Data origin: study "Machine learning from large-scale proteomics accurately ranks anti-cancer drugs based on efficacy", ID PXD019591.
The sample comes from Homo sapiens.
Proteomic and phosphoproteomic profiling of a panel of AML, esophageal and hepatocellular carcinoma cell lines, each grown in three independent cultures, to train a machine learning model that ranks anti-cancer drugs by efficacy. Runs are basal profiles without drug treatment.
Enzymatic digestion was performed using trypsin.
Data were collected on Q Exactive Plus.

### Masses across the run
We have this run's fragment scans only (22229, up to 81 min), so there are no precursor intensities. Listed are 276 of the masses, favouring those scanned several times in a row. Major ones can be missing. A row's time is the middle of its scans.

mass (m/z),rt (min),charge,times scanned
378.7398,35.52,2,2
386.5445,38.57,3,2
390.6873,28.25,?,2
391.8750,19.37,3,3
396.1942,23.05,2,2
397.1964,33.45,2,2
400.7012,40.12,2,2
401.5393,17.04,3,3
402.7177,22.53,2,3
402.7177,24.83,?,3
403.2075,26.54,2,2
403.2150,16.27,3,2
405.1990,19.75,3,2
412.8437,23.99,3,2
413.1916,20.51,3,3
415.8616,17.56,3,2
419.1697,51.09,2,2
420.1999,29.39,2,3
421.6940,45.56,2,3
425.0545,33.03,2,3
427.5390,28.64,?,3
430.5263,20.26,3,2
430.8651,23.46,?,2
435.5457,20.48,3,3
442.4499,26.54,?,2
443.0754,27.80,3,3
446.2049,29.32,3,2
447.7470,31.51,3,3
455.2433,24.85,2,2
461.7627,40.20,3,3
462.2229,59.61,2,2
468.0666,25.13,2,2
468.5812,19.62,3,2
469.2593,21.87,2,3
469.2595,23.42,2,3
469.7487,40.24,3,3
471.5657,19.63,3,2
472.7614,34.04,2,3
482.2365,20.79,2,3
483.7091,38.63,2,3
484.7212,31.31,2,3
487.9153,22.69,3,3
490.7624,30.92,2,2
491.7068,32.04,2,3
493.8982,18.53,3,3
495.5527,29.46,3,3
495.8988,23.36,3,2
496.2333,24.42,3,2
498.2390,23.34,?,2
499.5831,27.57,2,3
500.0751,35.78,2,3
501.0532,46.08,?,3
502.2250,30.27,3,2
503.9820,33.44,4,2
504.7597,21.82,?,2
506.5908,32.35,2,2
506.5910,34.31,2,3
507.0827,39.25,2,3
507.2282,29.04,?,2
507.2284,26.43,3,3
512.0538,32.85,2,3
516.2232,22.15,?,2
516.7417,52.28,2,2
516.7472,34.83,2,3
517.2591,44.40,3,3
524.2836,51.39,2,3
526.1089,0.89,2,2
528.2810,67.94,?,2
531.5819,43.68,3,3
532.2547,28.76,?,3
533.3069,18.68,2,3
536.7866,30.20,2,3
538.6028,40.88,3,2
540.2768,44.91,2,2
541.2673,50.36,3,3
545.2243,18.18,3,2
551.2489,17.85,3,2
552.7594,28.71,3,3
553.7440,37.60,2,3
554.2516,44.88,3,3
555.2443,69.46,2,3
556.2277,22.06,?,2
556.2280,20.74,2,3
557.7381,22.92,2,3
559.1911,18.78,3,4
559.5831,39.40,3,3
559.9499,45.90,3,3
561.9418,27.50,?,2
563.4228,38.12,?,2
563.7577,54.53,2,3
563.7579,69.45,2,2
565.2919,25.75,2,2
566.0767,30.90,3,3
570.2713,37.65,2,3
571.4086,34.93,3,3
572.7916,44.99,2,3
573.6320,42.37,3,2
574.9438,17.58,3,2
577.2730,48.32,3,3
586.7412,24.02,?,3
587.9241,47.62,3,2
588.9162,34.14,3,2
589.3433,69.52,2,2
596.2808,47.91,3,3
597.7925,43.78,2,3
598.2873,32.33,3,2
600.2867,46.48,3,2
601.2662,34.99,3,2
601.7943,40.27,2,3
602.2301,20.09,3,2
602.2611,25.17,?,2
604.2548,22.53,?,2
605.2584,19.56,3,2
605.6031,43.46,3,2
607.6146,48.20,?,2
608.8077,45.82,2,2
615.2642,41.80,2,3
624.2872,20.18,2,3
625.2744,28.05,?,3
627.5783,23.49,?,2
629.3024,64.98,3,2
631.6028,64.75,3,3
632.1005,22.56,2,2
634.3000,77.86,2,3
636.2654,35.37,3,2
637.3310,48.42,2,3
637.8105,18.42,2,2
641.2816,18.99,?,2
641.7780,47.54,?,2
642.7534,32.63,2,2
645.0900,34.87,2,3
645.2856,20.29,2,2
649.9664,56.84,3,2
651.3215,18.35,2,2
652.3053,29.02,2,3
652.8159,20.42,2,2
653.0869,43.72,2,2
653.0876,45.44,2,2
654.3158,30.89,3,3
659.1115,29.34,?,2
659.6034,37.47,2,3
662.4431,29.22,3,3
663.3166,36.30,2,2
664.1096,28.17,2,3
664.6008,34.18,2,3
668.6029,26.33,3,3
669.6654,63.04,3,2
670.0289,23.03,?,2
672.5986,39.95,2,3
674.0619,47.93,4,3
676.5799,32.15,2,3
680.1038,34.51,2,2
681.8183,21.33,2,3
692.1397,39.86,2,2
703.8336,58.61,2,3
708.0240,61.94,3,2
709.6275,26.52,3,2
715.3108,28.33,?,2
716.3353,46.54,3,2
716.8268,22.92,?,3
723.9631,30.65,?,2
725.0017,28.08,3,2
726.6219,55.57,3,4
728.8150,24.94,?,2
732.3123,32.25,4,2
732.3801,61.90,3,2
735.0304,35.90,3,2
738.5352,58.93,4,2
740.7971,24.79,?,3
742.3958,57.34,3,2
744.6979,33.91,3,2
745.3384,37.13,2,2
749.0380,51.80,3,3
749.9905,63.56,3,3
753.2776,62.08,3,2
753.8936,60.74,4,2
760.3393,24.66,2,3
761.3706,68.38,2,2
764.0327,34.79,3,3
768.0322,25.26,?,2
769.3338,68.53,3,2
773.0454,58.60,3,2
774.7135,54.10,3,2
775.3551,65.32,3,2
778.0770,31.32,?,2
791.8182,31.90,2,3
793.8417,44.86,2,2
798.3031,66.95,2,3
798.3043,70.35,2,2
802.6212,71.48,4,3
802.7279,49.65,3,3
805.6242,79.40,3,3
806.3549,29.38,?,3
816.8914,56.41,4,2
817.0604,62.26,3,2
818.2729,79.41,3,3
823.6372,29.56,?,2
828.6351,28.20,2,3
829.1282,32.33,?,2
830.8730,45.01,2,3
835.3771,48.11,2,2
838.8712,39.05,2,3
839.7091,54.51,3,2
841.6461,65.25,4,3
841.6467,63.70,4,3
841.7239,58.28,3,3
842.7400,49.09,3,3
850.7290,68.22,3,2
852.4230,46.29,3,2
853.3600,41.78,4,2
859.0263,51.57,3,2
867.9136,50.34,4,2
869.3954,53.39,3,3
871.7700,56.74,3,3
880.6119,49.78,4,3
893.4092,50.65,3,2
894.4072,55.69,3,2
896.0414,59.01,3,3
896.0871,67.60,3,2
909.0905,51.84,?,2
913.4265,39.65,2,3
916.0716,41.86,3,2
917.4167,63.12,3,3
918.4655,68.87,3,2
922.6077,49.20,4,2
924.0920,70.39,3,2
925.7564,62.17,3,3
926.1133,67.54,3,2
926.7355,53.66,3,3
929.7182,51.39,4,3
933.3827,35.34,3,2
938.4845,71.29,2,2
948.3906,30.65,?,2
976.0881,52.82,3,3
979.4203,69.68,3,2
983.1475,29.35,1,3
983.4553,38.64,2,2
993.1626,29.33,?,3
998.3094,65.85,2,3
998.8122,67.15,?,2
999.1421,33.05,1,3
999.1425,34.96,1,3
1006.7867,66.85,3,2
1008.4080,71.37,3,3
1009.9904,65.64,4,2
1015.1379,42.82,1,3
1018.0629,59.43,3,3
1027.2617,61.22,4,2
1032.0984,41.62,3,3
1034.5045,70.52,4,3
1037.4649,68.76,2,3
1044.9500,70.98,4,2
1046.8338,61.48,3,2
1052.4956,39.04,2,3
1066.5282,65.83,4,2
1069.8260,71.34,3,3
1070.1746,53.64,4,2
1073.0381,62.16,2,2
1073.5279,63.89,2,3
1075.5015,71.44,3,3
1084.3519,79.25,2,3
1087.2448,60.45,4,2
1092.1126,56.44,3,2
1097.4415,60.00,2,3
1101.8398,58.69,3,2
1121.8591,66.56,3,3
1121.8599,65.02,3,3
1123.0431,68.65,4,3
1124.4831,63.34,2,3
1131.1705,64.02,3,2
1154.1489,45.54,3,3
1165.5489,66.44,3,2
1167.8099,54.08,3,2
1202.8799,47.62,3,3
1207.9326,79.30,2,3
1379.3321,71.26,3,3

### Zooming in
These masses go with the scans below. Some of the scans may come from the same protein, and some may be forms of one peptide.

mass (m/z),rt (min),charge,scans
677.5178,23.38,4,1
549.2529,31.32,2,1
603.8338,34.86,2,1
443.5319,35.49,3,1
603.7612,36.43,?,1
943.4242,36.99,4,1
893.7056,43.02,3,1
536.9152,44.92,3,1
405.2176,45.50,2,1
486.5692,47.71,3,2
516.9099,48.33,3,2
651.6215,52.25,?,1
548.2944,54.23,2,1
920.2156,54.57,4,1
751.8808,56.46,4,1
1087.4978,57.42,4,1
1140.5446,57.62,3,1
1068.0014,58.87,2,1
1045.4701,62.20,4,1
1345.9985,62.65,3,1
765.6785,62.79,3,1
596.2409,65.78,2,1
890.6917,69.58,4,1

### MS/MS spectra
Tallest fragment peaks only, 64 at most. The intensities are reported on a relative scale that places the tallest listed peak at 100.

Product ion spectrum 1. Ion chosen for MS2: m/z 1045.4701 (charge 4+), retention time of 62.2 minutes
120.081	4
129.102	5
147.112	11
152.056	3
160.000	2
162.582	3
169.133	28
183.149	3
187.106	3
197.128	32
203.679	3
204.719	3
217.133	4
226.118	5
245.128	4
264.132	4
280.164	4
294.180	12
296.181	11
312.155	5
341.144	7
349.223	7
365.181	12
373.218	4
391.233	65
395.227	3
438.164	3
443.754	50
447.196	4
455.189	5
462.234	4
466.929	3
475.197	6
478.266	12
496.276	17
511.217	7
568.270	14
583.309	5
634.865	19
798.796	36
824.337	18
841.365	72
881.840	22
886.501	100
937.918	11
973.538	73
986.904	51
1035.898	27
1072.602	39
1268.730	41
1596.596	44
Fragment ions: -
Ranking: no reliable match

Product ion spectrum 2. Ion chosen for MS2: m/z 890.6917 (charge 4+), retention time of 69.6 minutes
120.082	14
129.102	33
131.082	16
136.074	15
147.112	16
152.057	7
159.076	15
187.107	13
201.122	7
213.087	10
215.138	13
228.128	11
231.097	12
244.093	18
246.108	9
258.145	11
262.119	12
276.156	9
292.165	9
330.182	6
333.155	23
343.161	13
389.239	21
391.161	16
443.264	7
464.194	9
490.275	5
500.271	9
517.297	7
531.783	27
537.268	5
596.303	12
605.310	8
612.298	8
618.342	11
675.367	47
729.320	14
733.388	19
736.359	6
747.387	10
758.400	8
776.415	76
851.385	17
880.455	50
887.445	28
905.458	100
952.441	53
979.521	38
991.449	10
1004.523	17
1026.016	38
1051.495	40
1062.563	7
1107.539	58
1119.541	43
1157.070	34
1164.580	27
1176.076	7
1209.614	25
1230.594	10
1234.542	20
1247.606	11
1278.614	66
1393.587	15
Fragment ions: 905.458 y8, 776.415 y7, 1278.614 b22 2+, 1107.539 b19 2+, 880.455 b8, 675.367 y6, 1119.541 y10, 979.521 b9, 1026.016 b18 2+, 1157.070 b20 2+, 129.102 y1-H2O, 887.445 y8-H2O, 531.783 b10-H2O 2+, 1209.614 b11, 389.239 y3, 733.388 b7, 244.093 int QD, 1004.523 y9, 147.112 y1, 391.161 b4-H2O, 131.082 a2, 136.074 immonium Y, 159.076 b2, 120.082 immonium F, 215.138 int IT, 343.161 int VQD, 596.303 b11-H2O 2+, 231.097 int TE, 618.342 y5, 1247.606 y11, 258.145 y2-H2O, 213.087 int TE-H2O, 1230.594 y11-NH3, 276.156 y2, 292.165 int YK, 500.271 y4-NH3, 246.108 b3, 758.400 y7-H2O, 605.310 b11 2+, 517.297 y4, 443.264 int PVFV, 1062.563 b10-H2O, 1176.076 y20 2+, 201.122 int VT, 537.268 b5
Ranking:
1. SASYKPVFVTEITDDLHFYVQDVETGTQLEK 99%
Source protein: Staphylococcal nuclease domain-containing protein 1 (SND1, Q7KZF4)

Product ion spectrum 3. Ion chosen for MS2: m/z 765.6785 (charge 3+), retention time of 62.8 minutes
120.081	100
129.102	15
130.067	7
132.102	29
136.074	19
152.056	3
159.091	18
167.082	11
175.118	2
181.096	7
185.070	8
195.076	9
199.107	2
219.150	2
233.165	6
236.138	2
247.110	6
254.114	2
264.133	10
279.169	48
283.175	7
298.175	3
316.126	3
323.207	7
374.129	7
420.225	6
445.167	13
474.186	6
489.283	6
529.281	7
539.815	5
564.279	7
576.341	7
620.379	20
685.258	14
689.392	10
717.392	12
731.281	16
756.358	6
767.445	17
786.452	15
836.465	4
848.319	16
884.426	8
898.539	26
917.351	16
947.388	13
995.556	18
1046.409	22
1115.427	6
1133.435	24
Fragment ions: 120.081 immonium F, 279.169 y2, 132.102 y1, 898.539 y8, 1133.435 b9, 1046.409 b8, 620.379 int PPKPTV, 159.091 immonium W, 917.351 b7, 731.281 b6, 181.096 int PT-H2O, 323.207 int PPK, 576.341 y5, 474.186 b4, 1115.427 b9-H2O, 298.175 int PTV, 316.126 int EW, 199.107 int PT
Ranking:
1. DKDDQEWESPS(+79.97)PPKPTVFI 95%
Source protein: Death-associated protein 1 (DAP, P51397)

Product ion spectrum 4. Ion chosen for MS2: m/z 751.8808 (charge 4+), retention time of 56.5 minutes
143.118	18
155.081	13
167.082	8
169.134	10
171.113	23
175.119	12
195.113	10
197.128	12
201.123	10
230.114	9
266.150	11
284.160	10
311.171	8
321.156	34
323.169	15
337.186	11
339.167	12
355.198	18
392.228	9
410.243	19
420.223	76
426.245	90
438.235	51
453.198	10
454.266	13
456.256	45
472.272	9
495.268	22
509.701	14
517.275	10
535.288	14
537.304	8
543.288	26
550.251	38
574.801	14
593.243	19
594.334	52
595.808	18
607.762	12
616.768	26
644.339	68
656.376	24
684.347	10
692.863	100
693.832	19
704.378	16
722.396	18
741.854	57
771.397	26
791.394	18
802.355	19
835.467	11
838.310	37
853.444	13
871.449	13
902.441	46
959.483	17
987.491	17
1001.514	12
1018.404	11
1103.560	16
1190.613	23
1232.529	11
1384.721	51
Fragment ions: 692.863 y13-H3PO4 2+, 426.245 y4, 644.339 y12-H3PO4 2+, 741.854 y13 2+, 594.334 y6-H3PO4, 1384.721 y13-H3PO4, 438.235 int PGPSV, 550.251 int PPPEE, 171.113 b2, 1190.613 y11-H3PO4, 495.268 y5-H3PO4, 593.243 y5, 802.355 y7-H2O, 722.396 y7-H3PO4, 791.394 y14 2+, 595.808 y11-H3PO4 2+, 143.118 a2, 355.198 b4-H2O, 535.288 int PVPGPS, 871.449 b9-H2O, 454.266 b5-H2O, 155.081 int PG, 339.167 int PGPS, 197.128 int PV, 175.119 y1, 266.150 int PSV-H2O, 201.123 int VT, 195.113 int PP, 169.134 int PV-CO, 284.160 int PSV, 453.198 int PPEE, 472.272 b5, 230.114 int TQ
Ranking:
1. AVTTVTQSTPVPGPSVPPPEELQVS(+79.97)PGPR 90%
Source protein: Host cell factor 1 (HCFC1, P51610)

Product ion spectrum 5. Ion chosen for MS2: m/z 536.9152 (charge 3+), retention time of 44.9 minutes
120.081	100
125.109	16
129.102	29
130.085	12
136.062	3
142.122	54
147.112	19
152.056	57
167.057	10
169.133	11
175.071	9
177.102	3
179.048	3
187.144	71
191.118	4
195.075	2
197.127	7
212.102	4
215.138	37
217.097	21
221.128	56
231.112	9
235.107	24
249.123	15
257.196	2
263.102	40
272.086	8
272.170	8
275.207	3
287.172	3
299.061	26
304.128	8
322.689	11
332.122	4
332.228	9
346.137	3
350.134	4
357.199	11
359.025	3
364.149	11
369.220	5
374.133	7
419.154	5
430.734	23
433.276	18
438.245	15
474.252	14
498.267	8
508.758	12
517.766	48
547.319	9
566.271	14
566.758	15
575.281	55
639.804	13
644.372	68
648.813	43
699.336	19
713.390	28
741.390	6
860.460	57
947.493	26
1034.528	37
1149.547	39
Fragment ions: 120.081 immonium F, 187.144 a2, 644.372 y6, 860.460 y8-H3PO4, 221.128 int TF-CO, 575.281 y11-H3PO4 2+, 517.766 y10-H3PO4 2+, 648.813 y12-H3PO4 2+, 263.102 int FD, 1149.547 y11-H3PO4, 215.138 b2, 1034.528 y10-H3PO4, 129.102 y1-H2O, 713.390 y7-H3PO4, 947.493 y9-H3PO4, 235.107 int SF, 430.734 y8-H3PO4 2+, 217.097 int SF-H2O, 147.112 y1, 699.336 y13-H3PO4 2+, 433.276 y4, 566.758 y10 2+, 249.123 int TF, 474.252 y9-H3PO4 2+, 130.085 y1-NH3, 364.149 int TFD, 357.199 y7-H3PO4 2+, 322.689 y6 2+, 231.112 int TF-H2O, 175.071 int SS, 547.319 y5, 332.228 y3, 498.267 int PNTGK, 197.127 b2-H2O, 350.134 int FDS, 332.122 int FDS-H2O, 212.102 int PN, 275.207 y2, 287.172 int TGK, 346.137 int TFD-H2O, 257.196 y2-H2O
Ranking:
1. LTFDSSFS(+79.97)PNTGKK 99%
Source protein: Non-selective voltage-gated ion channel VDAC1 (VDAC1, P21796)

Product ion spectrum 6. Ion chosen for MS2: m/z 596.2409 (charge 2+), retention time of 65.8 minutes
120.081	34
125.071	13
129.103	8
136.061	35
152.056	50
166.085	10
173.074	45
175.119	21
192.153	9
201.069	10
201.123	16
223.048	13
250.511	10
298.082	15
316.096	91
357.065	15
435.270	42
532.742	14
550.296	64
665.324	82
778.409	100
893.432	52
Fragment ions: 778.409 y6, 316.096 b3-H3PO4, 665.324 y5, 550.296 y4, 893.432 y7, 435.270 y3, 120.081 immonium F, 175.119 y1, 201.069 b2-H3PO4
Ranking:
1. S(+79.97)MDIDDFIR 99%
Source protein: Dimethyladenosine transferase (DIMT1, Q9UNQ2)

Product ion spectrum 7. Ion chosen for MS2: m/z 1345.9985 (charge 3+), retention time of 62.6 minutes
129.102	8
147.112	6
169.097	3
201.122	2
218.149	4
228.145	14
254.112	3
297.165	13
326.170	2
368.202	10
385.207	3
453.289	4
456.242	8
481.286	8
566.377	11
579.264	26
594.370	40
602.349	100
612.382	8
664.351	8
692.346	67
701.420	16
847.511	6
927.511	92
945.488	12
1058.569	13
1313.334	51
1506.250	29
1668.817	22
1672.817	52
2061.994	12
Fragment ions: 602.349 y6, 927.511 y9, 692.346 b6, 1672.817 y31 2+, 1313.334 parent-H3PO4 3+, 594.370 b6-H3PO4, 1506.250 b28-H3PO4 2+, 579.264 b5, 1668.817 b31-H3PO4 2+, 701.420 y7, 228.145 b2, 1058.569 b10, 297.165 b3-H3PO4, 945.488 b9, 2061.994 y18, 368.202 b4-H3PO4, 664.351 a6, 481.286 b5-H3PO4, 456.242 int PSSLA, 129.102 y1-H2O, 147.112 y1, 847.511 b9-H3PO4, 218.149 y2, 385.207 int PSSL, 201.122 y2-NH3, 326.170 int PEV
Ranking:
1. RAS(+79.97)AILPGVLGSETLSNEVFQESEEEKQPEVPSSLAK 90%
Source protein: Protein Niban 1 (NIBAN1, Q9BZQ8)

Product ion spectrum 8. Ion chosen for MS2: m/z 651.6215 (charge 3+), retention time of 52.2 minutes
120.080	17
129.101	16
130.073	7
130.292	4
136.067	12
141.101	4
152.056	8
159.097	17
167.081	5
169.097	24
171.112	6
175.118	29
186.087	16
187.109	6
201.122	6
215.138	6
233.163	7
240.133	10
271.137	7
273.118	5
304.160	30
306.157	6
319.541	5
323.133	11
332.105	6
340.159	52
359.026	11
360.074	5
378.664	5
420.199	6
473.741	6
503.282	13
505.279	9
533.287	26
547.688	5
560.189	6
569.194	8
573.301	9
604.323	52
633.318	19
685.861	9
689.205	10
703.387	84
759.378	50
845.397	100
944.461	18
Fragment ions: 703.387 y6, 604.323 y5, 759.378 y14-NH3 2+, 175.118 y1, 533.287 y4, 689.205 b6-H2O, 569.194 b10 2+, 306.157 y2, 420.199 y3, 560.189 b10-H2O 2+
Ranking:
1. HS(+79.97)NSNSVDDTIVALNMR 40%
2. HSNS(+79.97)NSVDDTIVALNMR 30%
3. HSNSNS(+79.97)VDDTIVALNMR 20%
Source protein: Nuclear pore complex protein Nup98-Nup96 (NUP98, P52948)

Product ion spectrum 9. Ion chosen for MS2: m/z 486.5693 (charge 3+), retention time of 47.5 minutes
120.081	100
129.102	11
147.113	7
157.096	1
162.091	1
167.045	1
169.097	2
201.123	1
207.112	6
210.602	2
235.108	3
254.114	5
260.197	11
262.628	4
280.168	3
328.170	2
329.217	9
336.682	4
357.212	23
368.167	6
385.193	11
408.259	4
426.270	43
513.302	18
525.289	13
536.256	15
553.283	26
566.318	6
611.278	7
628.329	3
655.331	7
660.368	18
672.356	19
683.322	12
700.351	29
Fragment ions: 120.081 immonium F, 426.270 y4-H3PO4, 700.351 b6, 553.283 b5, 672.356 a6, 660.368 y6-H3PO4, 513.302 y5-H3PO4, 536.256 b5-NH3, 525.289 a5, 683.322 b6-NH3, 129.102 y1-H2O, 260.197 y2, 385.193 b3, 329.217 y3-H3PO4, 611.278 y5, 147.113 y1, 368.167 b3-NH3, 207.112 int FS-CO, 566.318 y10-H3PO4 2+, 254.114 y4-NH3 2+, 262.628 y4 2+, 235.108 int FS, 169.097 int PA
Ranking:
1. NNRPAFFSPS(+79.97)LK 98%
Source protein: Uncharacterized protein KIAA0930 (KIAA0930, Q6ICG6)

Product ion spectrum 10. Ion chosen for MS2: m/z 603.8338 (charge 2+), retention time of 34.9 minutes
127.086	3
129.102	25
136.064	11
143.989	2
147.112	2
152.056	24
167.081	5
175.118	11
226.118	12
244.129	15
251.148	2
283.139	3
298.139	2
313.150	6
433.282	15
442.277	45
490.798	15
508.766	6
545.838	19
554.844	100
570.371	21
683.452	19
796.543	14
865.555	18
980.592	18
Fragment ions: 554.844 parent-H3PO4 2+, 442.277 y4, 570.371 y5, 683.452 y6, 980.592 y9-H3PO4, 865.555 y8-H3PO4, 433.282 y8-H3PO4 2+, 244.129 b2, 490.798 y9-H3PO4 2+, 796.543 y7, 226.118 b2-H2O, 175.118 y1, 313.150 b3-H3PO4
Ranking:
1. KDS(+79.97)LLKPGLR 99%
Source protein: Leucine-rich repeat and calponin homology domain-containing protein 4 (LRCH4, O75427)

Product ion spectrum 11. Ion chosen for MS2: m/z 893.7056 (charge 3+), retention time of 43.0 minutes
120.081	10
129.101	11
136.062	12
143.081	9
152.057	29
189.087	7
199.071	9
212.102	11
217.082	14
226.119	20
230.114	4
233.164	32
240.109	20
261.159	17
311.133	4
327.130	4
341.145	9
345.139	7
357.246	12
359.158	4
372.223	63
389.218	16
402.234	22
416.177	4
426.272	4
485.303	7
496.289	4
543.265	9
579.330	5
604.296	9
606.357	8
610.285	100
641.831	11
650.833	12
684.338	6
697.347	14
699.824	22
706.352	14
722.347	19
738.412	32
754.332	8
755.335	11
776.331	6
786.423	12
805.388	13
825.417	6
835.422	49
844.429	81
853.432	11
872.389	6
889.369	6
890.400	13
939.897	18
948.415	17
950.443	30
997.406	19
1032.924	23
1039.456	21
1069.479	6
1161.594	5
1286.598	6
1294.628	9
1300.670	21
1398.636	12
Fragment ions: 610.285 y5, 1032.924 y19 2+, 997.406 y18 2+, 939.897 y17 2+, 948.415 y18-H3PO4 2+, 212.102 b3-H2O, 120.081 immonium F, 143.081 b2, 1294.628 y11, 341.145 b4-H2O, 345.139 int SEQ, 825.417 y7, 889.369 y16 2+, 1069.479 y9, 327.130 int SEQ-H2O, 230.114 b3, 416.177 y3, 359.158 b4
Ranking:
1. AASEQQADTSGGDS(+79.97)PKDESKPPFSY 80%
2. AASEQQADTS(+79.97)GGDSPKDESKPPFSY 15%
Source protein: Forkhead box protein K1 (FOXK1, P85037)

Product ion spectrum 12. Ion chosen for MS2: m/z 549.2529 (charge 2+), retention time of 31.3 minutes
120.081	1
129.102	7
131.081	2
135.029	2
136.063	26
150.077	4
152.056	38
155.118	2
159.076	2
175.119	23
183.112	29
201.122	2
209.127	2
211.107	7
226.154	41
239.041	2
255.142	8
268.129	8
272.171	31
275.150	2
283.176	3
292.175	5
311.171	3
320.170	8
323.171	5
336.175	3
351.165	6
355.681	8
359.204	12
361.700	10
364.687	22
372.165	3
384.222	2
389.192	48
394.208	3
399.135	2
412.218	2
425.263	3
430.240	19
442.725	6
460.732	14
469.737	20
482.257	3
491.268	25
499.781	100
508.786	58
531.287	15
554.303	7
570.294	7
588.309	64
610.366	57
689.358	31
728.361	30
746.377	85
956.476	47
Fragment ions: 746.377 y8, 588.309 y6, 689.358 y7, 272.171 y2, 728.361 b9-H3PO4, 175.119 y1, 364.687 y8-H2O 2+, 430.240 y4, 531.287 y5, 359.204 y3, 255.142 y2-NH3, 311.171 b4-H3PO4, 336.175 y7-H2O 2+, 412.218 b5-H3PO4, 239.041 b2
Ranking:
1. AS(+79.97)LGTGTASPR 99%
Source protein: Bridging integrator 2 (BIN2, Q9UBW5)

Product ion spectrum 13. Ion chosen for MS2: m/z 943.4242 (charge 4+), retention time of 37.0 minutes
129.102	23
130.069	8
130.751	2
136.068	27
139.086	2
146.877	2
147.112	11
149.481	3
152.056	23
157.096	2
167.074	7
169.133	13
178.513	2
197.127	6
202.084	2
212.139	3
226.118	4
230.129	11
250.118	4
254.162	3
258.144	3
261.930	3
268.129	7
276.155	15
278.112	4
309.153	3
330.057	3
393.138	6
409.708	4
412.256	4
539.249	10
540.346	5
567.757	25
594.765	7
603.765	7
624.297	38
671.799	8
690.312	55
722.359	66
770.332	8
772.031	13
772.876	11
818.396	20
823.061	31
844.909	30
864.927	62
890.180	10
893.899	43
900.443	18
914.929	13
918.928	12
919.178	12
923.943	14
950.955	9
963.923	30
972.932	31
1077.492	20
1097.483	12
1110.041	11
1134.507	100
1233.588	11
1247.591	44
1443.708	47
Fragment ions: 1134.507 y11, 722.359 y14 2+, 864.927 y17 2+, 690.312 y6, 1443.708 y14, 1247.591 y12, 624.297 y12 2+, 823.061 y26 3+, 972.932 b20-H3PO4 2+, 567.757 y11 2+, 129.102 y1-H2O, 1077.492 y10, 818.396 y7, 900.443 y18 2+, 276.155 y2, 169.133 int PV-CO, 918.928 parent-H3PO4 4+, 919.178 parent-H3PO4 4+ iso1, 772.876 y15 2+, 147.112 y1, 539.249 y10 2+, 950.955 y19 2+, 130.069 y2-NH3 2+, 603.765 b11-H3PO4 2+, 197.127 int PV, 540.346 b5-H3PO4, 412.256 b4-H3PO4, 409.708 y7 2+, 258.144 y2-H2O, 212.139 b2-H2O, 309.153 int PGPG, 202.084 int SN
Ranking:
1. KTS(+79.97)IKSHMSGS(+79.97)PGPGGSNTAPSTPVIGGSDKPGMEEK 25%
2. KT(+79.97)SIKSHMSGS(+79.97)PGPGGSNTAPSTPVIGGSDKPGMEEK 15%
3. KTSIKS(+79.97)HMSGS(+79.97)PGPGGSNTAPSTPVIGGSDKPGMEEK 10%
4. KTSIKSHMS(+79.97)GS(+79.97)PGPGGSNTAPSTPVIGGSDKPGMEEK 10%
Source protein: Extended synaptotagmin-2 (ESYT2, A0FGR8), if the peptide is right

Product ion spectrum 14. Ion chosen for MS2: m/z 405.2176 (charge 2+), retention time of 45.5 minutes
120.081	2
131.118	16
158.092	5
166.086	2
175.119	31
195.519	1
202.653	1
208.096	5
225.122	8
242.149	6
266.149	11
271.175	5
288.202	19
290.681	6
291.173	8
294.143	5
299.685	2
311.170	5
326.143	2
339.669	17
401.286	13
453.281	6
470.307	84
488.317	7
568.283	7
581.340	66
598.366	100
Fragment ions: 470.307 y4-H3PO4, 175.119 y1, 288.202 y2, 568.283 y4, 242.149 b3, 271.175 y2-NH3, 158.092 y1-NH3
Ranking:
1. GLAT(+79.97)VIR 40%
Source protein: Staphylococcal nuclease domain-containing protein 1 (SND1, Q7KZF4), if the peptide is right

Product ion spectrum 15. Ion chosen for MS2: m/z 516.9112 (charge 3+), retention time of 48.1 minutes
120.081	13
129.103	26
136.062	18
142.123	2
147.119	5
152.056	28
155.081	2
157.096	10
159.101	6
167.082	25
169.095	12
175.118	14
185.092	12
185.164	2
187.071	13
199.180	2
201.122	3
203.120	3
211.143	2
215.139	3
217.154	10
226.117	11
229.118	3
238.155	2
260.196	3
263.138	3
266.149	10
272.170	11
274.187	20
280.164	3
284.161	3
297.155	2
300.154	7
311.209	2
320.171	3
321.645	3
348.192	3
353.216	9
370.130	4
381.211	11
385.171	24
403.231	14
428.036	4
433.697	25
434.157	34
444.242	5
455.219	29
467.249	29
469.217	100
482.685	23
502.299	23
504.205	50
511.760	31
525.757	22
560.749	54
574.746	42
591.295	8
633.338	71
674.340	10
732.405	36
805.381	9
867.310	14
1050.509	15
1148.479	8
Fragment ions: 469.217 b9-H3PO4 2+, 574.746 b10 2+, 434.157 b7 2+, 433.697 b8-H3PO4 2+, 385.171 b7-H3PO4 2+, 482.685 b8 2+, 525.757 b10-H3PO4 2+, 1050.509 b10-H3PO4, 867.310 b7, 226.117 int AGP, 217.154 y2, 266.149 int PSV-H2O, 1148.479 b10, 370.130 b5 2+, 320.171 b2, 284.161 int PSV, 297.155 int AGPA
Ranking:
1. RYS(+79.97)DHAGPAIPSVV 99%
Source protein: MAP/microtubule affinity-regulating kinase 3 (MARK3, P27448)

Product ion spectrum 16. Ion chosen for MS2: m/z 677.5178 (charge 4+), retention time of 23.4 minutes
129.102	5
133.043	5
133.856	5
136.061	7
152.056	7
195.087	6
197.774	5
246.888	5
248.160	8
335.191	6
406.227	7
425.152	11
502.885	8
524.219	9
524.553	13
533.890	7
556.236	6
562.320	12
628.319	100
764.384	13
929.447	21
Fragment ions: 764.384 y8, 562.320 y6, 248.160 y2, 406.227 y4, 195.087 b2, 335.191 y3, 129.102 y1-H2O, 133.043 immonium C(cam)
Ranking:
1. HGPS(+79.97)SSHM(+15.99)HNTGADSPSC(+57.02)SN(+0.98)GVASTK 60%
Source protein: Ran-binding protein 10 (RANBP10, Q6VN20), if the peptide is right

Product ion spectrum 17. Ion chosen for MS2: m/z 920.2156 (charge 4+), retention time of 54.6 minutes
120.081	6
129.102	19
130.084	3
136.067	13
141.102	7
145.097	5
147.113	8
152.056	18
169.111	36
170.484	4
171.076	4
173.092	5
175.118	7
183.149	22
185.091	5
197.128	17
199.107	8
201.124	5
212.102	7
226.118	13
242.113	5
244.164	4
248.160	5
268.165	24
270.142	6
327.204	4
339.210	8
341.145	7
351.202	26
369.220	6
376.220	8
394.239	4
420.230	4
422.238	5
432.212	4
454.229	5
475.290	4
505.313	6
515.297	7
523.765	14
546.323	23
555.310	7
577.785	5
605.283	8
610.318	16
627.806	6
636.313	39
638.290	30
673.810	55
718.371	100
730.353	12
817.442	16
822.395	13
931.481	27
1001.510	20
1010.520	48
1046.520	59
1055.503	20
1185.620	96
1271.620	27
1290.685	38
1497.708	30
Fragment ions: 718.371 y7, 1185.620 y23-H3PO4 2+, 1010.520 y19 2+, 636.313 y12 2+, 1290.685 y25-H3PO4 2+, 1497.708 y14, 931.481 y9, 1271.620 y12, 351.202 b4-H2O, 268.165 int APV, 546.323 y5, 1001.510 y19-H2O 2+, 129.102 y1-H2O, 197.128 int PV, 817.442 y8, 610.318 b7-H2O, 199.107 int TP, 147.113 y1, 376.220 y3, 341.145 int EPN, 212.102 int PN, 627.806 y12-NH3 2+, 270.142 b3, 248.160 y2, 422.238 b5-H2O, 145.097 a2, 173.092 b2, 185.091 int PS, 475.290 y4, 327.204 int PTK, 130.084 y1-NH3
Ranking:
1. TAPVASTPSSTPIPALS(+79.97)PPTKVPEPNENVGDAVQTK 85%
Source protein: Pogo transposable element with ZNF domain (POGZ, Q7Z3K3)

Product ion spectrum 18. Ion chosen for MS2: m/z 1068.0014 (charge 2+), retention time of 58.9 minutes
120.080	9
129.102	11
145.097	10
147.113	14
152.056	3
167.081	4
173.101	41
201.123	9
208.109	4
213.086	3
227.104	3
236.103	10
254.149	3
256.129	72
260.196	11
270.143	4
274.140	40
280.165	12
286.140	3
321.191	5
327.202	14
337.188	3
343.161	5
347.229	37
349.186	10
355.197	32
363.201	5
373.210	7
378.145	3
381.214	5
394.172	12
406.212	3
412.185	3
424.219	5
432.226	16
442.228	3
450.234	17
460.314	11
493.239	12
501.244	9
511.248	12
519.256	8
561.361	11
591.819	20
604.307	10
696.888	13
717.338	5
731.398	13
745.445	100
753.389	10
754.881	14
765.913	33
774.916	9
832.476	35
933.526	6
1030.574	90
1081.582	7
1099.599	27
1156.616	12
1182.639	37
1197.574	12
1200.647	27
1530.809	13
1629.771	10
Fragment ions: 745.445 y7, 1030.574 y10, 256.129 b3-H2O, 274.140 b3, 347.229 y3, 832.476 y8, 355.197 b4-H2O, 1200.647 y12-H3PO4, 1099.599 y11-H3PO4, 754.881 y14 2+, 147.113 y1, 1197.574 y11, 561.361 y5, 260.196 y2, 460.314 y4, 129.102 y1-H2O, 145.097 a2, 201.123 int TV, 373.210 b4, 933.526 y9, 378.145 int S(+79.97)PL, 442.228 b5-H2O, 286.140 int PTS
Ranking:
1. TATVSS(+79.97)PLTS(+79.97)PTSPSTLSLK 65%
2. TATVS(+79.97)SPLTS(+79.97)PTSPSTLSLK 35%
Source protein: Bridging integrator 2 (BIN2, Q9UBW5)

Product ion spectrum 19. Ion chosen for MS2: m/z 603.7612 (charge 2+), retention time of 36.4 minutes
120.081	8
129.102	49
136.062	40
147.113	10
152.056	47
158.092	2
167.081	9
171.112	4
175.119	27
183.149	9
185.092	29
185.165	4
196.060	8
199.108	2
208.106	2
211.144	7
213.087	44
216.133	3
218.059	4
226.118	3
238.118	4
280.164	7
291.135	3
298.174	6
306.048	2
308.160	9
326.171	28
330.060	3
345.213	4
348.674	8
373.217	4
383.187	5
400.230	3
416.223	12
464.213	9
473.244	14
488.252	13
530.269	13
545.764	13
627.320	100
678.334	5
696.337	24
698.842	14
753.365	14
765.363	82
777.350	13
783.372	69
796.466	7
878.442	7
Fragment ions: 627.320 y7, 783.372 y9-H3PO4, 213.087 b2, 185.092 a2, 326.171 b3, 175.119 y1, 696.337 y8-H3PO4, 473.244 y5, 530.269 y6, 416.223 y4, 308.160 b3-H2O, 183.149 int PL-CO, 348.674 y8-H3PO4 2+, 211.144 int PL, 298.174 a3, 158.092 y1-NH3
Ranking:
1. DPLSS(+79.97)PGGPGSR 99%
Source protein: Echinoderm microtubule-associated protein-like 3 (EML3, Q32P44)

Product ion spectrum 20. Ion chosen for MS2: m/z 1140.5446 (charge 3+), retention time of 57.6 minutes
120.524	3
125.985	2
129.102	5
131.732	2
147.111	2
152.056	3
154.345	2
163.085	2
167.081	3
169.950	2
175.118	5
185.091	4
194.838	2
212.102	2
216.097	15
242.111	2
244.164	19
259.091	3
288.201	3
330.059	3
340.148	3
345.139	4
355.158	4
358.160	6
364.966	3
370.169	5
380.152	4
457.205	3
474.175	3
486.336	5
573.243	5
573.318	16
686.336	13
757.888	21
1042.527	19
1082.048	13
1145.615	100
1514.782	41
Fragment ions: 1145.615 y11, 1514.782 y15, 757.888 y15 2+, 573.318 y11 2+, 216.097 b2, 686.336 b6, 1082.048 y23-H3PO4 2+, 358.160 int EEV, 573.243 b5, 486.336 y4, 175.118 y1, 370.169 int PSGQ, 185.091 int PS, 345.139 b3, 259.091 int EE, 474.175 b4, 167.081 int PS-H2O, 340.148 int EEV-H2O, 288.201 y2, 212.102 int PGG, 242.111 int PSG
Ranking:
1. SQEEVLPSSTTPS(+79.97)PGGALSPSGQPSSSATEVVLR 45%
2. SQEEVLPSSTTPSPGGALS(+79.97)PSGQPSSSATEVVLR 20%
3. SQEEVLPSSTT(+79.97)PSPGGALSPSGQPSSSATEVVLR 10%
4. SQEEVLPSS(+79.97)TTPSPGGALSPSGQPSSSATEVVLR 5%
Source protein: Bridging integrator 2 (BIN2, Q9UBW5), if the peptide is right

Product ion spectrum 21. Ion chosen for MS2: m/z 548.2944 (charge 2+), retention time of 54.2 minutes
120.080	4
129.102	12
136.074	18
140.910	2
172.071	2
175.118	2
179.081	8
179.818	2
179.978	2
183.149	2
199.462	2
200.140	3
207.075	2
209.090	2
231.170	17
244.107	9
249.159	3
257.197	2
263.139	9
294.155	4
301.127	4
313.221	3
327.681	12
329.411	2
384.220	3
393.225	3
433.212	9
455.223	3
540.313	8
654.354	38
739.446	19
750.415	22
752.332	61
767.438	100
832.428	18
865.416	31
Fragment ions: 767.438 b8-H3PO4, 752.332 b7, 654.354 b7-H3PO4, 865.416 b8, 231.170 y2, 327.681 b7-H3PO4 2+, 433.212 b8 2+, 540.313 b6-H3PO4, 313.221 b3, 200.140 b2, 384.220 b8-H3PO4 2+
Ranking:
1. KAIS(+79.97)SANLLV 60%
2. KAISS(+79.97)ANLLV 35%
Source protein: Echinoderm microtubule-associated protein-like 3 (EML3, Q32P44)

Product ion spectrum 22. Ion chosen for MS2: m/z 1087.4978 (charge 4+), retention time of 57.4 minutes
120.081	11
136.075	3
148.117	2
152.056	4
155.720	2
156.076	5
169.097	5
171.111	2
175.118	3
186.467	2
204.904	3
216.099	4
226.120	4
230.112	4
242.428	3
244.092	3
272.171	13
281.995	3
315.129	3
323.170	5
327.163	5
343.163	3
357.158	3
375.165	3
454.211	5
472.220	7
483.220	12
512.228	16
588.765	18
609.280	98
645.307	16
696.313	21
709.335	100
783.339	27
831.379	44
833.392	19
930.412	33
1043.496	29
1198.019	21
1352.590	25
Fragment ions: -
Ranking: no confident match

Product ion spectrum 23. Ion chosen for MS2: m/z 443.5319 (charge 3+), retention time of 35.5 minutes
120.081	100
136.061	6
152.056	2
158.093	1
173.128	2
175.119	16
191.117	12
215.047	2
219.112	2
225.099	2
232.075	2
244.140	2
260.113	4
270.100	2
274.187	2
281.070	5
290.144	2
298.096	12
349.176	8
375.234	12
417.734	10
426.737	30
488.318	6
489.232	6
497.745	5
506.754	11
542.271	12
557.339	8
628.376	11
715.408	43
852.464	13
Fragment ions: 120.081 immonium F, 715.408 y7-H3PO4, 426.737 y8-H3PO4 2+, 175.119 y1, 852.464 y8-H3PO4, 542.271 y10-H3PO4 2+, 298.096 int C(+57.02)H, 375.234 y3, 191.117 a2, 628.376 y6-H3PO4, 506.754 y9-H3PO4 2+, 557.339 y5-H3PO4, 488.318 y4, 232.075 int AC(+57.02), 219.112 b2, 225.099 int HS, 274.187 y2, 270.100 int C(+57.02)H-CO, 158.093 y1-NH3
Ranking:
1. FAC(+57.02)HSAS(+79.97)LTVR 95%
Source protein: Non-POU domain-containing octamer-binding protein (NONO, Q15233)

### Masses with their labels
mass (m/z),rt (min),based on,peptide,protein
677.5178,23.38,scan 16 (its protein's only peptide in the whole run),HGPS(+79.97)SSHM(+15.99)HNTGADSPSC(+57.02)SN(+0.98)GVASTK (uncertain),"RANBP10, if the peptide is right (rests on one peptide)"
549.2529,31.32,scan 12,AS(+79.97)LGTGTASPR,BIN2
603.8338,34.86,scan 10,KDS(+79.97)LLKPGLR,LRCH4
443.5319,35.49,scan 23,FAC(+57.02)HSAS(+79.97)LTVR,NONO
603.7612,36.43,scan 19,DPLSS(+79.97)PGGPGSR,EML3
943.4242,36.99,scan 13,KTS(+79.97)IKSHMSGS(+79.97)PGPGGSNTAPSTPVIGGSDKPGMEEK (only a guess),"ESYT2, if the peptide is right"
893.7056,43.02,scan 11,AASEQQADTSGGDS(+79.97)PKDESKPPFSY (site uncertain),FOXK1
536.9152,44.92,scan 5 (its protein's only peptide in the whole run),LTFDSSFS(+79.97)PNTGKK,VDAC1 (rests on one peptide)
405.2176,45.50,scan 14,GLAT(+79.97)VIR (only a guess),"SND1, if the peptide is right"
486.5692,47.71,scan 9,NNRPAFFSPS(+79.97)LK,KIAA0930
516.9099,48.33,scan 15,RYS(+79.97)DHAGPAIPSVV,MARK3
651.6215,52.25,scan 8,HS(+79.97)NSNSVDDTIVALNMR (site uncertain),NUP98
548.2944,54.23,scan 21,KAIS(+79.97)SANLLV (site uncertain),EML3
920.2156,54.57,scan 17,TAPVASTPSSTPIPALS(+79.97)PPTKVPEPNENVGDAVQTK,POGZ
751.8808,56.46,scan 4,AVTTVTQSTPVPGPSVPPPEELQVS(+79.97)PGPR,HCFC1
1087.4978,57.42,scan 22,unassigned,-
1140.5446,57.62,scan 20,SQEEVLPSSTTPS(+79.97)PGGALSPSGQPSSSATEVVLR (only a guess),"BIN2, if the peptide is right"
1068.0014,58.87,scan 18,TATVSS(+79.97)PLTS(+79.97)PTSPSTLSLK (site uncertain),BIN2
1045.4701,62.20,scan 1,unassigned,-
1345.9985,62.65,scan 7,RAS(+79.97)AILPGVLGSETLSNEVFQESEEEKQPEVPSSLAK,NIBAN1
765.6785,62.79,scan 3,DKDDQEWESPS(+79.97)PPKPTVFI,DAP
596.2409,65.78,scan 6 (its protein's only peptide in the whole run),S(+79.97)MDIDDFIR,DIMT1 (rests on one peptide)
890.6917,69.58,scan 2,SASYKPVFVTEITDDLHFYVQDVETGTQLEK,SND1

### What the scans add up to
- Scans 12 and 18: 2 peptides of Bridging integrator 2 (BIN2, Q9UBW5). These scans cover residues 268-287 and 450-460 of its 565 residues. Scan 20 may belong here too.
- Scans 19 and 21: 2 peptides of Echinoderm microtubule-associated protein-like 3 (EML3, Q32P44). These scans cover residues 173-182 and 194-205 of its 896 residues.